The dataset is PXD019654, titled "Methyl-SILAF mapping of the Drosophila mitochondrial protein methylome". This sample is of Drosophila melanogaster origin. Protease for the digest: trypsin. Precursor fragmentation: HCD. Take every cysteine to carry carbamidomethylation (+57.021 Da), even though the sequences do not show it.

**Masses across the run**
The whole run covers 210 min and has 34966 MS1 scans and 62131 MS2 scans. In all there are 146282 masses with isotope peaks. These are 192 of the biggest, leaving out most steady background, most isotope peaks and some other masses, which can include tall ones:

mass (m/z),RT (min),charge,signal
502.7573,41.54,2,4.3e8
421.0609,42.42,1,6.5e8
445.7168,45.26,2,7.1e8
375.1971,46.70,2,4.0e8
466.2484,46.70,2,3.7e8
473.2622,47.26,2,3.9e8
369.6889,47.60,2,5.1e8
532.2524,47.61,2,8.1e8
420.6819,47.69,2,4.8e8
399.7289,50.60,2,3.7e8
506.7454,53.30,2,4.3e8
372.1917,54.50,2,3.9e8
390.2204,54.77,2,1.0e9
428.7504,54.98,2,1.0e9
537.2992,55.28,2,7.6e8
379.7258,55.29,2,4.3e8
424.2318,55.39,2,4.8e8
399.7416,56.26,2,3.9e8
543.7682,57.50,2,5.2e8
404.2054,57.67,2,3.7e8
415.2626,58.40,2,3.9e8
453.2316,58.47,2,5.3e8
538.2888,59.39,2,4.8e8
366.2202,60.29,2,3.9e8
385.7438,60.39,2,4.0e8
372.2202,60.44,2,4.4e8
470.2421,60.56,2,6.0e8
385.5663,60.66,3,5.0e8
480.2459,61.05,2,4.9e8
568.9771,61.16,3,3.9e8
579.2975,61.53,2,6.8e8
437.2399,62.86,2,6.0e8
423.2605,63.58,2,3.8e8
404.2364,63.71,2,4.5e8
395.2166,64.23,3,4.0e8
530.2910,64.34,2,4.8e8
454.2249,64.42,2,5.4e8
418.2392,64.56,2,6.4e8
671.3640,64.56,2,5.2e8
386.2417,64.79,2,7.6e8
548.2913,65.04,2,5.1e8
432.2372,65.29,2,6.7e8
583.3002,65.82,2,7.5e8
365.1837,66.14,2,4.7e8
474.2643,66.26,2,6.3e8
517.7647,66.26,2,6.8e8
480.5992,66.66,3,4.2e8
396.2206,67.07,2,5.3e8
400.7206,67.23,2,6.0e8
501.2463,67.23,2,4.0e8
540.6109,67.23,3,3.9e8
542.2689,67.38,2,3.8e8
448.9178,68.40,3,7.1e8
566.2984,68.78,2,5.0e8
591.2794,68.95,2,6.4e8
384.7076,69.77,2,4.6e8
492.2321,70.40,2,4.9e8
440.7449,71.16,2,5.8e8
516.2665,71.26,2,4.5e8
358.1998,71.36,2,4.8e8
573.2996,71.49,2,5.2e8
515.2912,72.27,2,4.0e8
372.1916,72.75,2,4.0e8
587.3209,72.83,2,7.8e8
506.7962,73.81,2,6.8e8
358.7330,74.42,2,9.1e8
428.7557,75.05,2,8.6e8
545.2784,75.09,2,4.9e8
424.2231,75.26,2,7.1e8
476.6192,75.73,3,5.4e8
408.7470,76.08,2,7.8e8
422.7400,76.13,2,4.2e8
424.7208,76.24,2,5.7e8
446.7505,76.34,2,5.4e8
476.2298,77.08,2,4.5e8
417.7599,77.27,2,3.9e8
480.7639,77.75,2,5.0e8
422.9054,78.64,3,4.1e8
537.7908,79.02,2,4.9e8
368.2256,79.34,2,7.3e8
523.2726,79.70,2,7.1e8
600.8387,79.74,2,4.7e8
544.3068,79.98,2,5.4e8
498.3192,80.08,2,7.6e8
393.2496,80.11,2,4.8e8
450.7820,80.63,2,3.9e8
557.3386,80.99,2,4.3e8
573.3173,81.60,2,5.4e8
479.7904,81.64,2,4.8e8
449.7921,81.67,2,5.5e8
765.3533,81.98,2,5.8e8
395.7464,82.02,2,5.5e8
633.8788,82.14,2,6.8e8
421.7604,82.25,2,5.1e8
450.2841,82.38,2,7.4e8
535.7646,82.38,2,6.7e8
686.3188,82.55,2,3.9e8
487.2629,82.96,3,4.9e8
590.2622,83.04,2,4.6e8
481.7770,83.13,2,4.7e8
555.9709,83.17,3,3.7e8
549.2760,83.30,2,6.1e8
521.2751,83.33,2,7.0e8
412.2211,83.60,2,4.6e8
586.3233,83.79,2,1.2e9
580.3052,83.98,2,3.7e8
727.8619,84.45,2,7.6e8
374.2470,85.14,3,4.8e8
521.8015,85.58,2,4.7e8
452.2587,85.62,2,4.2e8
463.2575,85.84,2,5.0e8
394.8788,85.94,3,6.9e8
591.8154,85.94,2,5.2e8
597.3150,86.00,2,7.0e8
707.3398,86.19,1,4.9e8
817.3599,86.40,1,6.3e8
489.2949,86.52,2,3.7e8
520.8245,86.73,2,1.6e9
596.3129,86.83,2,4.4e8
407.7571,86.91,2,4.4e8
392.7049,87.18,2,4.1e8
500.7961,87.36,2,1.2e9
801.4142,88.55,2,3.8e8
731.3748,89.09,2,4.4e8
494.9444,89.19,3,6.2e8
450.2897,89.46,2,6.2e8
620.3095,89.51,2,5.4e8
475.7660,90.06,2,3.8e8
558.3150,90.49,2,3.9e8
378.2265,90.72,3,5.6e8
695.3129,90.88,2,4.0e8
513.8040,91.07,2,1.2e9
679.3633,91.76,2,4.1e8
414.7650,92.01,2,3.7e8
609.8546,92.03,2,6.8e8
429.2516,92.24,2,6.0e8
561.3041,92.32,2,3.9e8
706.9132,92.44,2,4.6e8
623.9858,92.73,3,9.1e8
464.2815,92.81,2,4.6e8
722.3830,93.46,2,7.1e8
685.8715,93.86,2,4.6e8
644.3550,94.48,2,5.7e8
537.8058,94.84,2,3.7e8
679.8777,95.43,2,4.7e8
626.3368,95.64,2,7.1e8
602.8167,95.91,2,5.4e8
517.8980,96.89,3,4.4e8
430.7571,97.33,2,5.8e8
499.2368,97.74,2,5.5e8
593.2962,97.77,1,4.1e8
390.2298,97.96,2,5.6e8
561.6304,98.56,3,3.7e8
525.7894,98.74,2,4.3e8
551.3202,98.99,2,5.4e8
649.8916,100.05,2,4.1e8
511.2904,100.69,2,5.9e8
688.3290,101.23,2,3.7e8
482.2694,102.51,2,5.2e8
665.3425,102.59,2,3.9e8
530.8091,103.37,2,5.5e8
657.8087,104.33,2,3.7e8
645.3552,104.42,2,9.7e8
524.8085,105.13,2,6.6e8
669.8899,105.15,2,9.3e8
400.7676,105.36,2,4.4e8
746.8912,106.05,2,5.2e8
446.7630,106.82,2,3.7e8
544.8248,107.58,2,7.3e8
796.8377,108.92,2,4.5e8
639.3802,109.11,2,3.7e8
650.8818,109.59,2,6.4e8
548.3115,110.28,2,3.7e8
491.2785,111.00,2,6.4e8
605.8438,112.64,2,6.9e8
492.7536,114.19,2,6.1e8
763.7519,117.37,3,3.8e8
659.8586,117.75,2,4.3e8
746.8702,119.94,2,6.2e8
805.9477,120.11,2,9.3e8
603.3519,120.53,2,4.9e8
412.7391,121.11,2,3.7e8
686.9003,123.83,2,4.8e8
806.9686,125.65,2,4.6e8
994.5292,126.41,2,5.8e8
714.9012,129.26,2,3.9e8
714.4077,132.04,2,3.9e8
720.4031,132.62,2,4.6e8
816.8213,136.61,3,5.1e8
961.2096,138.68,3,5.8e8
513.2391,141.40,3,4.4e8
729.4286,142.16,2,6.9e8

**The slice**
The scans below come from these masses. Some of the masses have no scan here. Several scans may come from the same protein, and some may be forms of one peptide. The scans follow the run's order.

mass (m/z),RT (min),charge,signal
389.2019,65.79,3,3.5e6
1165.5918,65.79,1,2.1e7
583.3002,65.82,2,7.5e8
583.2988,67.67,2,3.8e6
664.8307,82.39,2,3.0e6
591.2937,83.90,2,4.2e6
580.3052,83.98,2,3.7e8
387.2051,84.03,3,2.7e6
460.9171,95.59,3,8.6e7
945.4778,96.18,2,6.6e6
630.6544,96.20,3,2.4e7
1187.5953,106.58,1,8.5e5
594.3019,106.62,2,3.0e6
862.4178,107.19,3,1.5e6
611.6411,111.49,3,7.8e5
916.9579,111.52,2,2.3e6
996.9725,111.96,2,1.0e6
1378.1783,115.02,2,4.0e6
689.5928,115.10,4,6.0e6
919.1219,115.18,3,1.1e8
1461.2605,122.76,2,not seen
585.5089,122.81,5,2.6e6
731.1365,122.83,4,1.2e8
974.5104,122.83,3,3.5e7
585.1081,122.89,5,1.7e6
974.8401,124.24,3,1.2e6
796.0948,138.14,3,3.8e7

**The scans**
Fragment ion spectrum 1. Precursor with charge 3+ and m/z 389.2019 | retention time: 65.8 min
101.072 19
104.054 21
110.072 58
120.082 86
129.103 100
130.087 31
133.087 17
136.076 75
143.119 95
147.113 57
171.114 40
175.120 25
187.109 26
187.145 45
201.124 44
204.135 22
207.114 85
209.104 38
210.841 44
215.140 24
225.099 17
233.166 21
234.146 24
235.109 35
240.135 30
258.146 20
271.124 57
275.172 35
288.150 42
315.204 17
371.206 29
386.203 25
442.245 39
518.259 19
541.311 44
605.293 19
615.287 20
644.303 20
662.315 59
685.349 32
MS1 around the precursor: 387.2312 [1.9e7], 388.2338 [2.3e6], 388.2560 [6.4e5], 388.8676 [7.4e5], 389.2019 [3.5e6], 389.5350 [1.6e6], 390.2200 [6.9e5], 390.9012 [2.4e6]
Peptide call: AVSFVGSDQAGK, 0.99
Source protein: Probable methylmalonate-semialdehyde/malonate-semialdehyde dehydrogenase [acylating], mitochondrial (CG17896, Q7KW39)
Peak annotations: {"y1": 147.113, "y2": 204.135, "y3": 275.172, "y5": 518.259, "y6": 605.293, "y7": 662.315, "b2": 171.114, "b3": 258.146, "y1-H2O": 129.103, "y1-NH3": 130.087, "y2-NH3": 187.109, "y4-NH3": 386.203, "y7-H2O": 644.303, "b3-H2O": 240.135, "a2": 143.119, "Imm-Q": 101.072, "Imm-F": 120.082}

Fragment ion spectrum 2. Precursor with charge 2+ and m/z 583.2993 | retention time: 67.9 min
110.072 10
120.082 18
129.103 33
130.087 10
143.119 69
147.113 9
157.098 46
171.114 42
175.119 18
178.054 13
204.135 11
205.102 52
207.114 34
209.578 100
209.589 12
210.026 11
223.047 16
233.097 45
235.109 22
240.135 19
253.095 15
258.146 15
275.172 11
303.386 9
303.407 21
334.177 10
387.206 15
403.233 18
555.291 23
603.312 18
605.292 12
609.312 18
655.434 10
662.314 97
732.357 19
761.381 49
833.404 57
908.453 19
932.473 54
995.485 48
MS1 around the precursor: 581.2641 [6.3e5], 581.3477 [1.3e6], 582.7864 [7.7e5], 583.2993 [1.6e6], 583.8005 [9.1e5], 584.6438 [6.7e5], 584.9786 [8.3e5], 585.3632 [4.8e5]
Same neutral mass as scan 1, at another charge, but 2 min later. The peaks in common include that scan's b2, b3, y1, y2, y3, y6 and y7.
Peptide call: AVSFVGSDQAGK, 0.99
Source protein: Probable methylmalonate-semialdehyde/malonate-semialdehyde dehydrogenase [acylating], mitochondrial (CG17896, Q7KW39)
Peak annotations: {"y1": 147.113, "y2": 204.135, "y3": 275.172, "y4": 403.233, "y6": 605.292, "y7": 662.314, "y8": 761.381, "y9": 908.453, "y10": 995.485, "b2": 171.114, "b3": 258.146, "y1-H2O": 129.103, "y1-NH3": 130.087, "b3-H2O": 240.135, "b4-H2O": 387.206, "a2": 143.119, "VG internal": 157.098, "SF-CO internal": 207.114, "SF internal": 235.109, "VSF internal": 334.177, "Imm-F": 120.082}

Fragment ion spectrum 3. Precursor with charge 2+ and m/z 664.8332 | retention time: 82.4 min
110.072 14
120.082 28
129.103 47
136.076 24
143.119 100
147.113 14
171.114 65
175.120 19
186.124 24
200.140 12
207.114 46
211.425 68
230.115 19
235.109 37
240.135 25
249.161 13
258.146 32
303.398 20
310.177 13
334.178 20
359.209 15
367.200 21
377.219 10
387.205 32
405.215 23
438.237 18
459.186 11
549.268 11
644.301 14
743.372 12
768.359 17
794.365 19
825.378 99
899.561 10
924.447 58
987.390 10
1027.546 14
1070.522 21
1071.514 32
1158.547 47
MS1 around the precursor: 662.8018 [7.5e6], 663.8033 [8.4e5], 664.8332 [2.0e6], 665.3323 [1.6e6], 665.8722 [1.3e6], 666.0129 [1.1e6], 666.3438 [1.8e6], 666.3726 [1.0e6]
Against scan 2, this peptide measures about 163.07 Da heavier. Shared peaks include that scan's b2 and b3. Moved by the same mass: that scan's y1 to 310.177 (y2 here), y2 to 367.200 (y3 here), y3 to 438.237 (y4 here), y6 to 768.359 (y7 here), y7 to 825.378 (y8 here).
Peptide call: AVSFVGSDQAGKY, 0.99
Source protein: Probable methylmalonate-semialdehyde/malonate-semialdehyde dehydrogenase [acylating], mitochondrial (CG17896, Q7KW39)
Peak annotations: {"y2": 310.177, "y3": 367.200, "y4": 438.237, "y7": 768.359, "y8": 825.378, "y9": 924.447, "y10": 1071.514, "y11": 1158.547, "b2": 171.114, "b3": 258.146, "b4": 405.215, "y5-NH3": 549.268, "b3-H2O": 240.135, "b4-H2O": 387.205, "a2": 143.119, "a4": 377.219, "GK internal": 186.124, "SF-CO internal": 207.114, "SF internal": 235.109, "VSF internal": 334.178, "Imm-F": 120.082, "Imm-Y": 136.076}

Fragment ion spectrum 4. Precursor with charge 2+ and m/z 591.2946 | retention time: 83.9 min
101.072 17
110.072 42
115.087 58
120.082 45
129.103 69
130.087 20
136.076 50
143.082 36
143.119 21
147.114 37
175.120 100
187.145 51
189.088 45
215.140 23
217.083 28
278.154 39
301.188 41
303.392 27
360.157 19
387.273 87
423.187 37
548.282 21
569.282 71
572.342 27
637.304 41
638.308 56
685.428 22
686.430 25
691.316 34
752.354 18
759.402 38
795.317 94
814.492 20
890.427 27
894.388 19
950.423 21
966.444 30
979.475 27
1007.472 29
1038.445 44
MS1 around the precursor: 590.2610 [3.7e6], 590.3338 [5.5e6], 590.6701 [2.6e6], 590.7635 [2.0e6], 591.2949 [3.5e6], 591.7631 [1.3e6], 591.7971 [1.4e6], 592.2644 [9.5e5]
Peptide call: TLADAEGDVLR with a sodium ion in place of a proton (+21.982 Da); the site is not settled, 0.90
Source protein: Probable methylmalonate-semialdehyde/malonate-semialdehyde dehydrogenase [acylating], mitochondrial (CG17896, Q7KW39)
Peak annotations: {"y1": 175.120, "y3": 387.273, "y7": 759.402, "b2": 215.140, "b4": 423.187, "b8": 795.317, "b9": 894.388, "b10": 1007.472, "y9-NH3": 950.423, "a2": 187.145, "a10": 979.475}

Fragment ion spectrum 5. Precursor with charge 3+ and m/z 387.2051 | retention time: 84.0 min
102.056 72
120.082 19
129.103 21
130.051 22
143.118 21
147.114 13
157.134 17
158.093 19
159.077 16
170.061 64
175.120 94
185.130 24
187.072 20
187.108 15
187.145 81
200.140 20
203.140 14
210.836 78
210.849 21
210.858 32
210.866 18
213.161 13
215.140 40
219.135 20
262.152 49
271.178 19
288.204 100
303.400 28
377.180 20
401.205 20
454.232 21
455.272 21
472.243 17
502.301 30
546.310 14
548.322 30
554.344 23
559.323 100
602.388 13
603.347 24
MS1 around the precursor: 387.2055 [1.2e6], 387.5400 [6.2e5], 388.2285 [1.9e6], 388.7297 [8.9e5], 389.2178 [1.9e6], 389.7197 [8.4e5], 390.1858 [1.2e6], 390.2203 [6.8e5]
Relative to scan 4, this peptide measures about 21.98 Da lighter. Shared peaks include scan 4's b2 and y1. Moved by the same mass: that scan's b4 to 401.205.
Peptide call: TLADAEGDVLR, 0.99
Source protein: Probable methylmalonate-semialdehyde/malonate-semialdehyde dehydrogenase [acylating], mitochondrial (CG17896, Q7KW39)
Peak annotations: {"y1": 175.120, "y2": 288.204, "y4": 502.301, "y5": 559.323, "b2": 215.140, "b4": 401.205, "b5": 472.243, "y1-NH3": 158.093, "y2-NH3": 271.178, "b5-H2O": 454.232, "a2": 187.145, "LA-CO internal": 157.134, "AD-CO internal": 159.077, "LA internal": 185.130, "AD internal": 187.072, "VL internal": 213.161, "Imm-E": 102.056}

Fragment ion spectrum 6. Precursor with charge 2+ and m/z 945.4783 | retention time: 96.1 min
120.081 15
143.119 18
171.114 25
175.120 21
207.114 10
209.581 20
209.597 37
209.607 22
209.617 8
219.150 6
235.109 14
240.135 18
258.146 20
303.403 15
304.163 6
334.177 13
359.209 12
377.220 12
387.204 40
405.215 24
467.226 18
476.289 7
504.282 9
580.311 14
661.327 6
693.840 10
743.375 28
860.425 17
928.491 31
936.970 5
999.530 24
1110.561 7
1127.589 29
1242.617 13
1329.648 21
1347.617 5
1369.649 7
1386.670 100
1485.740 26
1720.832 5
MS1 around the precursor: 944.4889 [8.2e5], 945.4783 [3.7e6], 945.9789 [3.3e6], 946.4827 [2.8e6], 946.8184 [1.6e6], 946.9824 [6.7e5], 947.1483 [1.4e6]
Relative to scan 3, the neutral mass is about 561.29 Da heavier. Recurring here: that scan's b2, b3 and b4. Moved by the same mass: that scan's y3 to 928.491 (y7 here), y4 to 999.530 (y8 here), y7 to 1329.648 (y11 here), y8 to 1386.670 (y12 here), y9 to 1485.740 (y13 here).
Peptide call: AVSFVGSDQAGKYIYER, 0.99
Source protein: Probable methylmalonate-semialdehyde/malonate-semialdehyde dehydrogenase [acylating], mitochondrial (CG17896, Q7KW39)
Peak annotations: {"y1": 175.120, "y2": 304.163, "y3": 467.226, "y4": 580.311, "y5": 743.375, "y7": 928.491, "y8": 999.530, "y9": 1127.589, "y10": 1242.617, "y11": 1329.648, "y12": 1386.670, "y12(2+)": 693.840, "y13": 1485.740, "y15(2+)": 860.425, "b2": 171.114, "b3": 258.146, "b4": 405.215, "b5": 504.282, "y9-NH3": 1110.561, "y12-NH3": 1369.649, "b3-H2O": 240.135, "b4-H2O": 387.204, "a2": 143.119, "a4": 377.220, "a5": 476.289, "parent-NH3(2+)": 936.970, "SF-CO internal": 207.114, "SF internal": 235.109, "VSF internal": 334.177, "Imm-F": 120.081}

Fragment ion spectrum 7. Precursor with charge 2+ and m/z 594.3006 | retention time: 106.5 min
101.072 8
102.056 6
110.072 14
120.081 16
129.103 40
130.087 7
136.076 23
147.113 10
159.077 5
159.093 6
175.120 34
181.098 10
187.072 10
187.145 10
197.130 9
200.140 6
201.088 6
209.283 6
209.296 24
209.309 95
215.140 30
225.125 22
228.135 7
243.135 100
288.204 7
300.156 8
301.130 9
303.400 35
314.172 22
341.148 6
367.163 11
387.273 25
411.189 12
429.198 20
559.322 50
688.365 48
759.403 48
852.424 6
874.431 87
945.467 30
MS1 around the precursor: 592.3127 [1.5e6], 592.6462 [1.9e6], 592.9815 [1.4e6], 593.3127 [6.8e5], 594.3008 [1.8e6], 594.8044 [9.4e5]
Against scan 5, the neutral mass is about 27.99 Da heavier. Recurring here: scan 5's y1, y2 and y5. Shifted by that mass: scan 5's b2 to 243.135, b4 to 429.198.
Peptide call: (+27.99)-TLADAEGDVLR, 0.85
Source protein: Probable methylmalonate-semialdehyde/malonate-semialdehyde dehydrogenase [acylating], mitochondrial (CG17896, Q7KW39)
Peak annotations: {"y1": 175.120, "y2": 288.204, "y3": 387.273, "y5": 559.322, "y6": 688.365, "y7": 759.403, "y8": 874.431, "y9": 945.467, "b2": 243.135, "b3": 314.172, "b4": 429.198, "b2-H2O": 225.125, "b4-H2O": 411.189, "a1": 102.056, "a2": 215.140, "AD-CO internal": 159.077, "AD internal": 187.072, "AE internal": 201.088, "LAD internal": 300.156}

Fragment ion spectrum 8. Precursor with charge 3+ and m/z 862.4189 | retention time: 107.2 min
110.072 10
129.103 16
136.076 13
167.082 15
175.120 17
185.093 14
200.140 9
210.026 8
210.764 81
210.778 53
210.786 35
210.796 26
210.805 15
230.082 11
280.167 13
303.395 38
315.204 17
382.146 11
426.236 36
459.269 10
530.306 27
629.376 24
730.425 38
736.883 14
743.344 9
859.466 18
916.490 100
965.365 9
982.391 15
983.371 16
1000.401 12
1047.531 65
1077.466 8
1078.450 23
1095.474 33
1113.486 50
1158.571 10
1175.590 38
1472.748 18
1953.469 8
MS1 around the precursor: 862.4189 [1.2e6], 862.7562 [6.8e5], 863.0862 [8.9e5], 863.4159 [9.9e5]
Peptide call: QVVEHCCSIPSLQMGETVANVAR, 0.99
Source protein: Probable methylmalonate-semialdehyde/malonate-semialdehyde dehydrogenase [acylating], mitochondrial (CG17896, Q7KW39)
Peak annotations: {"y1": 175.120, "y4": 459.269, "y5": 530.306, "y6": 629.376, "y7": 730.425, "y8": 859.466, "y9": 916.490, "y10": 1047.531, "y11": 1175.590, "y14": 1472.748, "y14(2+)": 736.883, "b8": 1000.401, "b9": 1113.486, "y11-NH3": 1158.571, "b8-H2O": 982.391, "b8-NH3": 983.371, "b9-H2O": 1095.474, "a2": 200.140, "PS-H2O internal": 167.082, "PS internal": 185.093, "PSLQ internal": 426.236, "Imm-H": 110.072}

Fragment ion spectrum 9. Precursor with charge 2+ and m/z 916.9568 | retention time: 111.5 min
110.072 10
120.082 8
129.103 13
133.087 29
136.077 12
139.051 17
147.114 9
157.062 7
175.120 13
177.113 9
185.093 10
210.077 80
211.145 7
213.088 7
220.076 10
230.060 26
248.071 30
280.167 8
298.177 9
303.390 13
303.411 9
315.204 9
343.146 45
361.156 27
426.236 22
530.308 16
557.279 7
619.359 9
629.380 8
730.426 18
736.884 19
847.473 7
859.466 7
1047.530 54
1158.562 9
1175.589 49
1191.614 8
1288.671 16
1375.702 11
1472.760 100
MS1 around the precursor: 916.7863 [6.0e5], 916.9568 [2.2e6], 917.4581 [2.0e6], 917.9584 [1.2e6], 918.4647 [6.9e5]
Compared with scan 8, the neutral mass is about 752.34 Da lighter. The peaks in common include that scan's y5, y6, y7, y8, y10, y11, y14 and y14(2+). Moved by the same mass: that scan's b8 to 248.071 (b2 here), b9 to 361.156 (b3 here).
Peptide call: CSIPSLQMGETVANVAR, 0.99
Source protein: Probable methylmalonate-semialdehyde/malonate-semialdehyde dehydrogenase [acylating], mitochondrial (CG17896, Q7KW39)
Peak annotations: {"y1": 175.120, "y5": 530.308, "y6": 629.380, "y7": 730.426, "y8": 859.466, "y10": 1047.530, "y11": 1175.589, "y12": 1288.671, "y13": 1375.702, "y14": 1472.760, "y14(2+)": 736.884, "b2": 248.071, "b3": 361.156, "y11-NH3": 1158.562, "b2-H2O": 230.060, "b3-H2O": 343.146, "a2": 220.076, "PS internal": 185.093, "IP internal": 211.145, "SIP-H2O internal": 280.167, "SIP internal": 298.177, "PSLQ internal": 426.236, "PSLQM internal": 557.279}

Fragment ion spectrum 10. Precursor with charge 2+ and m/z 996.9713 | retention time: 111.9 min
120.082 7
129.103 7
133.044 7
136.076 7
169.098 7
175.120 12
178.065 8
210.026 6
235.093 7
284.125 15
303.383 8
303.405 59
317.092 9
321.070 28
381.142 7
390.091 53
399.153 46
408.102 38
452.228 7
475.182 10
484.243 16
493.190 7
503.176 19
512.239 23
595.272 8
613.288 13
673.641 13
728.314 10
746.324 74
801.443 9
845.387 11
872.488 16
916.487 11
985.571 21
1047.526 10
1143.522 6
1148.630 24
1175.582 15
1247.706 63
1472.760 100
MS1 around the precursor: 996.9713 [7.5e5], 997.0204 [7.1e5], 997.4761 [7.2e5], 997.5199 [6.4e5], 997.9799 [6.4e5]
Compared with scan 9, this peptide measures about 160.03 Da heavier. Shared peaks include that scan's y1, y10, y11 and y14. Moved by the same mass: that scan's b2 to 408.102 (b3 here).
Peptide call: CCSIPSLQMGETVANVAR, 0.90
Source protein: Probable methylmalonate-semialdehyde/malonate-semialdehyde dehydrogenase [acylating], mitochondrial (CG17896, Q7KW39)
Peak annotations: {"y1": 175.120, "y9": 916.487, "y10": 1047.526, "y11": 1175.582, "y14": 1472.760, "b2": 321.070, "b3": 408.102, "b3-H2O": 390.091, "b4-H2O": 503.176, "a1": 133.044}

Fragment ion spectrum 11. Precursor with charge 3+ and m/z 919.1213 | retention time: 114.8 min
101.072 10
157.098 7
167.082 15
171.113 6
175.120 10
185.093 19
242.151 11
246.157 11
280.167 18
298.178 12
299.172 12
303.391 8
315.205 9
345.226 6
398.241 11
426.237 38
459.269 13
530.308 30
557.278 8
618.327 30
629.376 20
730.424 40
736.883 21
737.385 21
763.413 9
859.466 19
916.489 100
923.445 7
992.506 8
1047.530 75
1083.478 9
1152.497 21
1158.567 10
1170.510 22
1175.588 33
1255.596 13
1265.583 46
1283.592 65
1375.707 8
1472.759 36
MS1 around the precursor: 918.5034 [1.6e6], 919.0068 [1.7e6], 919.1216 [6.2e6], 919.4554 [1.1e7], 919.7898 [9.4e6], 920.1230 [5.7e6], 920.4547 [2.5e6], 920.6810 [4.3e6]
Relative to scan 8, this peptide measures about 170.11 Da heavier. The peaks in common include that scan's y6, y7, y8, y9, y10, y11, y14 and y14(2+). Shifted by that mass: that scan's b8 to 1170.510 (b10 here), b9 to 1283.592 (b11 here).
Peptide call: GLQVVEHCCSIPSLQMGETVANVAR, 0.99
Source protein: Probable methylmalonate-semialdehyde/malonate-semialdehyde dehydrogenase [acylating], mitochondrial (CG17896, Q7KW39)
Peak annotations: {"y1": 175.120, "y2": 246.157, "y3": 345.226, "y4": 459.269, "y5": 530.308, "y6": 629.376, "y7": 730.424, "y8": 859.466, "y9": 916.489, "y10": 1047.530, "y11": 1175.588, "y13": 1375.707, "y14": 1472.759, "y14(2+)": 736.883, "b2": 171.113, "b3": 299.172, "b4": 398.241, "b7": 763.413, "b8": 923.445, "b9": 1083.478, "b10": 1170.510, "b11": 1283.592, "b23(2+)": 1255.596, "y11-NH3": 1158.567, "b10-H2O": 1152.497, "b11-H2O": 1265.583, "PS-CO internal": 157.098, "PS-H2O internal": 167.082, "PS internal": 185.093, "LQ internal": 242.151, "SIP-H2O internal": 280.167, "SIP internal": 298.178, "PSLQ internal": 426.237, "PSLQM internal": 557.278, "Imm-Q": 101.072, "y14(2+) 13C": 737.385}

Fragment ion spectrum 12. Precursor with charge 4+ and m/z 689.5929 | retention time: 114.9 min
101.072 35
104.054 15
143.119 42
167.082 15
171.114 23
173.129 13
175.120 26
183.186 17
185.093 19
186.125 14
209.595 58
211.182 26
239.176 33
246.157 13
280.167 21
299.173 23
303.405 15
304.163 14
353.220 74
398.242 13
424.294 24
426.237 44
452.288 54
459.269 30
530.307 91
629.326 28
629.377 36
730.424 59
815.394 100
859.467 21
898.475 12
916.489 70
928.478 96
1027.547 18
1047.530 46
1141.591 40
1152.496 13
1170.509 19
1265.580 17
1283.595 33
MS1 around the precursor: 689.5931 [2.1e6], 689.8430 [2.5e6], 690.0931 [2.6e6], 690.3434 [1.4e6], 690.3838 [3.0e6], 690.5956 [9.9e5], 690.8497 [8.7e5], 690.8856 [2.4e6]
Same neutral mass as scan 11, at another charge and at about the same time. Recurring here: scan 11's y2, y4, y5, y6, y7, y8, y9 and y10.
Peptide call: GLQVVEHCCSIPSLQMGETVANVAR, 0.99
Source protein: Probable methylmalonate-semialdehyde/malonate-semialdehyde dehydrogenase [acylating], mitochondrial (CG17896, Q7KW39)
Peak annotations: {"y1": 175.120, "y2": 246.157, "y4": 459.269, "y5": 530.307, "y6": 629.377, "y7": 730.424, "y8": 859.467, "y9": 916.489, "y10": 1047.530, "b2": 171.114, "b3": 299.173, "b4": 398.242, "b10": 1170.509, "b11": 1283.595, "y9-H2O": 898.475, "b10-H2O": 1152.496, "b11-H2O": 1265.580, "a2": 143.119, "PS-H2O internal": 167.082, "PS internal": 185.093, "PSLQ internal": 426.237, "Imm-Q": 101.072, "Imm-M": 104.054}

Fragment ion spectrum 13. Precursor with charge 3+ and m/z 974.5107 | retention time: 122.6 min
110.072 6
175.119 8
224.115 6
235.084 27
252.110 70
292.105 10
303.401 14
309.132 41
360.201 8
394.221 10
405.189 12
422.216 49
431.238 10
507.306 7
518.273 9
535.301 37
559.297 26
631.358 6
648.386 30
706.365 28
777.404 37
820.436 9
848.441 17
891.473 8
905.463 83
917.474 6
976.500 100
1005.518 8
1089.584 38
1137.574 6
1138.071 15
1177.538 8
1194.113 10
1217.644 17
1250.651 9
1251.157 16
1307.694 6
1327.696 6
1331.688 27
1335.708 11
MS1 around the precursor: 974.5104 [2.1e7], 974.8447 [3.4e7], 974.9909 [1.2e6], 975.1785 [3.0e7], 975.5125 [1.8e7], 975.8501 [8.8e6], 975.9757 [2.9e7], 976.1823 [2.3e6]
Peptide call: NHGIILGDANKENTLNQLAGAAFGAAGQR, 0.99
Source protein: Probable methylmalonate-semialdehyde/malonate-semialdehyde dehydrogenase [acylating], mitochondrial (CG17896, Q7KW39)
Peak annotations: {"y1": 175.119, "y3": 360.201, "y4": 431.238, "y6": 559.297, "y7": 706.365, "y8": 777.404, "y9": 848.441, "y10": 905.463, "y11": 976.500, "y12": 1089.584, "y13": 1217.644, "y14": 1331.688, "y23(2+)": 1137.574, "y24(2+)": 1194.113, "y25(2+)": 1250.651, "y27(2+)": 1335.708, "b2": 252.110, "b3": 309.132, "b4": 422.216, "b5": 535.301, "b6": 648.386, "b8": 820.436, "b9": 891.473, "b10": 1005.518, "b2-NH3": 235.084, "b3-NH3": 292.105, "b4-NH3": 405.189, "b5-NH3": 518.273, "b6-NH3": 631.358, "a2": 224.115, "a4": 394.221, "a5": 507.306, "Imm-H": 110.072, "y23(2+) 13C": 1138.071, "y25(2+) 13C": 1251.157}

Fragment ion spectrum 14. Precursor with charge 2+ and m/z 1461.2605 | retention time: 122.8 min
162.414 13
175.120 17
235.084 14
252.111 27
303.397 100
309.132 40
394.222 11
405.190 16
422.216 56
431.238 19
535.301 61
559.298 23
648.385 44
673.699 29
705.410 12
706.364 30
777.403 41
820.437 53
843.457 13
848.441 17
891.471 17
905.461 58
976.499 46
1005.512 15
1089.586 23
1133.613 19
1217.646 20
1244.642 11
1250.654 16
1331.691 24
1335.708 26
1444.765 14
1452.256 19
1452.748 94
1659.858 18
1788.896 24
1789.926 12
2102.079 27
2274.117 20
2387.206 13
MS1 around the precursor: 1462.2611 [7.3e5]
The same neutral mass as scan 13, in a different charge state and at about the same time. Recurring here: that scan's y9, y10, y11, y12, y13, y14, y25(2+) and y27(2+).
Peptide call: NHGIILGDANKENTLNQLAGAAFGAAGQR, 0.99
Source protein: Probable methylmalonate-semialdehyde/malonate-semialdehyde dehydrogenase [acylating], mitochondrial (CG17896, Q7KW39)
Peak annotations: {"y1": 175.120, "y4": 431.238, "y6": 559.298, "y7": 706.364, "y8": 777.403, "y9": 848.441, "y10": 905.461, "y11": 976.499, "y12": 1089.586, "y13": 1217.646, "y14": 1331.691, "y15": 1444.765, "y17": 1659.858, "y18": 1788.896, "y21": 2102.079, "y23": 2274.117, "y24": 2387.206, "y25(2+)": 1250.654, "y27(2+)": 1335.708, "b2": 252.111, "b3": 309.132, "b4": 422.216, "b5": 535.301, "b6": 648.385, "b7": 705.410, "b8": 820.437, "b9": 891.471, "b10": 1005.512, "b11": 1133.613, "b2-NH3": 235.084, "b4-NH3": 405.190, "b12-H2O": 1244.642, "a4": 394.222, "parent-H2O(2+)": 1452.256, "parent-NH3(2+)": 1452.748}

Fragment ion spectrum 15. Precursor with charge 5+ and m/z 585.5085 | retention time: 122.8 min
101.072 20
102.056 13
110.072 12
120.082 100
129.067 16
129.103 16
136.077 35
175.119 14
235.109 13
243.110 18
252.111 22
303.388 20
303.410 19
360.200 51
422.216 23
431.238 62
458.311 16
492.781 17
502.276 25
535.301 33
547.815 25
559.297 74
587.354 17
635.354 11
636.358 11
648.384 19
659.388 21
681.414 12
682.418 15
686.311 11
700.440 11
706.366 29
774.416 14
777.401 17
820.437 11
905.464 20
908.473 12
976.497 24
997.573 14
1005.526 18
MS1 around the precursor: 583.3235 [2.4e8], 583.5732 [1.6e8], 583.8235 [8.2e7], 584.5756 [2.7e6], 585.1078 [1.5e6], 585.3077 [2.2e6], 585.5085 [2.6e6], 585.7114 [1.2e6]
Peptide call: NHGIILGDANKENTLNQLAGAAFGAAGQR isolated at M+2, 0.70; alternatively NHGIILGDANKENTLN(+0.98)QLAGAAFGAAGQR isolated at M+1, 0.10; alternatively NHGIILGDANKEN(+0.98)TLNQLAGAAFGAAGQR isolated at M+1, 0.10
Either deamidation, or the instrument picked a heavier isotope.
Source protein: Probable methylmalonate-semialdehyde/malonate-semialdehyde dehydrogenase [acylating], mitochondrial (CG17896, Q7KW39)
Peak annotations, assuming the first: {"y1": 175.119, "y3": 360.200, "y4": 431.238, "y5": 502.276, "y6": 559.297, "y7": 706.366, "y8": 777.401, "y10": 905.464, "y11": 976.497, "b2": 252.111, "b4": 422.216, "b5": 535.301, "b6": 648.384, "b8": 820.437, "b10": 1005.526, "AG internal": 129.067, "NQ internal": 243.110, "Imm-Q": 101.072, "Imm-E": 102.056, "Imm-H": 110.072, "Imm-F": 120.082}

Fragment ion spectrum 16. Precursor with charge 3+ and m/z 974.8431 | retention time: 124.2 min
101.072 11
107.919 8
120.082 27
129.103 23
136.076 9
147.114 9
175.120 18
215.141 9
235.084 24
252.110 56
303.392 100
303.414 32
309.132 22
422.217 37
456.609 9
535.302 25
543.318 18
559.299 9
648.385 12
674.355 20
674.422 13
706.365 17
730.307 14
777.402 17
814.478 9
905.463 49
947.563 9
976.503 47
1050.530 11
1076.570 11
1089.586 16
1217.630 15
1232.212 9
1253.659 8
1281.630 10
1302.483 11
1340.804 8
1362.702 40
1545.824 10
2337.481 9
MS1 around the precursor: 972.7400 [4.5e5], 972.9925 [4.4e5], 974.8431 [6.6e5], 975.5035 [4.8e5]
Peptide call: NHGIILGDANKENTLNQLAGAAFGAAGQR isolated at M+1, 0.95
Source protein: Probable methylmalonate-semialdehyde/malonate-semialdehyde dehydrogenase [acylating], mitochondrial (CG17896, Q7KW39)
Peak annotations: {"y1": 175.120, "y6": 559.299, "y7": 706.365, "y8": 777.402, "y10": 905.463, "y11": 976.503, "y12": 1089.586, "y16": 1545.824, "b2": 252.110, "b3": 309.132, "b4": 422.217, "b5": 535.302, "b6": 648.385, "b2-NH3": 235.084, "TL internal": 215.141, "Imm-Q": 101.072, "Imm-F": 120.082}

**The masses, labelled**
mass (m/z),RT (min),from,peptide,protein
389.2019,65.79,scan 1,AVSFVGSDQAGK,CG17896
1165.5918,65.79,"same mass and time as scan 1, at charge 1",AVSFVGSDQAGK,CG17896
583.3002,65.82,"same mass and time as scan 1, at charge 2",AVSFVGSDQAGK,CG17896
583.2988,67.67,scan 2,AVSFVGSDQAGK,CG17896
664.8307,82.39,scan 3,AVSFVGSDQAGKY,CG17896
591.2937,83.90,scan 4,TLADAEGDVLR + a sodium ion in place of a proton (+21.982 Da) (site open),CG17896
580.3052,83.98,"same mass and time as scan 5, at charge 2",TLADAEGDVLR,CG17896
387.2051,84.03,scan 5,TLADAEGDVLR,CG17896
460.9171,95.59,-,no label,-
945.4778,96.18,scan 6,AVSFVGSDQAGKYIYER,CG17896
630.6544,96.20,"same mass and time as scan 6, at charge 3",AVSFVGSDQAGKYIYER,CG17896
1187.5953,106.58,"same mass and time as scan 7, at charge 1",(+27.99)-TLADAEGDVLR,CG17896
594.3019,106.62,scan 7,(+27.99)-TLADAEGDVLR,CG17896
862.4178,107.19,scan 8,QVVEHCCSIPSLQMGETVANVAR,CG17896
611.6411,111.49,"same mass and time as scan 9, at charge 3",CSIPSLQMGETVANVAR,CG17896
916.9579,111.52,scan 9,CSIPSLQMGETVANVAR,CG17896
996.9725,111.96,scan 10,CCSIPSLQMGETVANVAR,CG17896
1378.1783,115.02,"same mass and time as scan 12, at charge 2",GLQVVEHCCSIPSLQMGETVANVAR,CG17896
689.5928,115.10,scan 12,GLQVVEHCCSIPSLQMGETVANVAR,CG17896
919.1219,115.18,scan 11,GLQVVEHCCSIPSLQMGETVANVAR,CG17896
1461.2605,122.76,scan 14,NHGIILGDANKENTLNQLAGAAFGAAGQR,CG17896
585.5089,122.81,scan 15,NHGIILGDANKENTLNQLAGAAFGAAGQR isolated at M+2 (uncertain),CG17896
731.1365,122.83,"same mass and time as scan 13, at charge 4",NHGIILGDANKENTLNQLAGAAFGAAGQR,CG17896
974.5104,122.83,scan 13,NHGIILGDANKENTLNQLAGAAFGAAGQR,CG17896
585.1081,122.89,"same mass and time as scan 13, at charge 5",NHGIILGDANKENTLNQLAGAAFGAAGQR,CG17896
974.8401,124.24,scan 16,NHGIILGDANKENTLNQLAGAAFGAAGQR isolated at M+1,CG17896
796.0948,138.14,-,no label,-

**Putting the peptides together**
- Scans 1, 2, 3, 4, 5, 6, 7, 8, 9, 10, 11, 12, 13, 14, 15 and 16: 9 peptides of Probable methylmalonate-semialdehyde/malonate-semialdehyde dehydrogenase [acylating], mitochondrial (CG17896, Q7KW39). These scans cover residues 116-151, 242-258 and 274-302 of its 520 residues.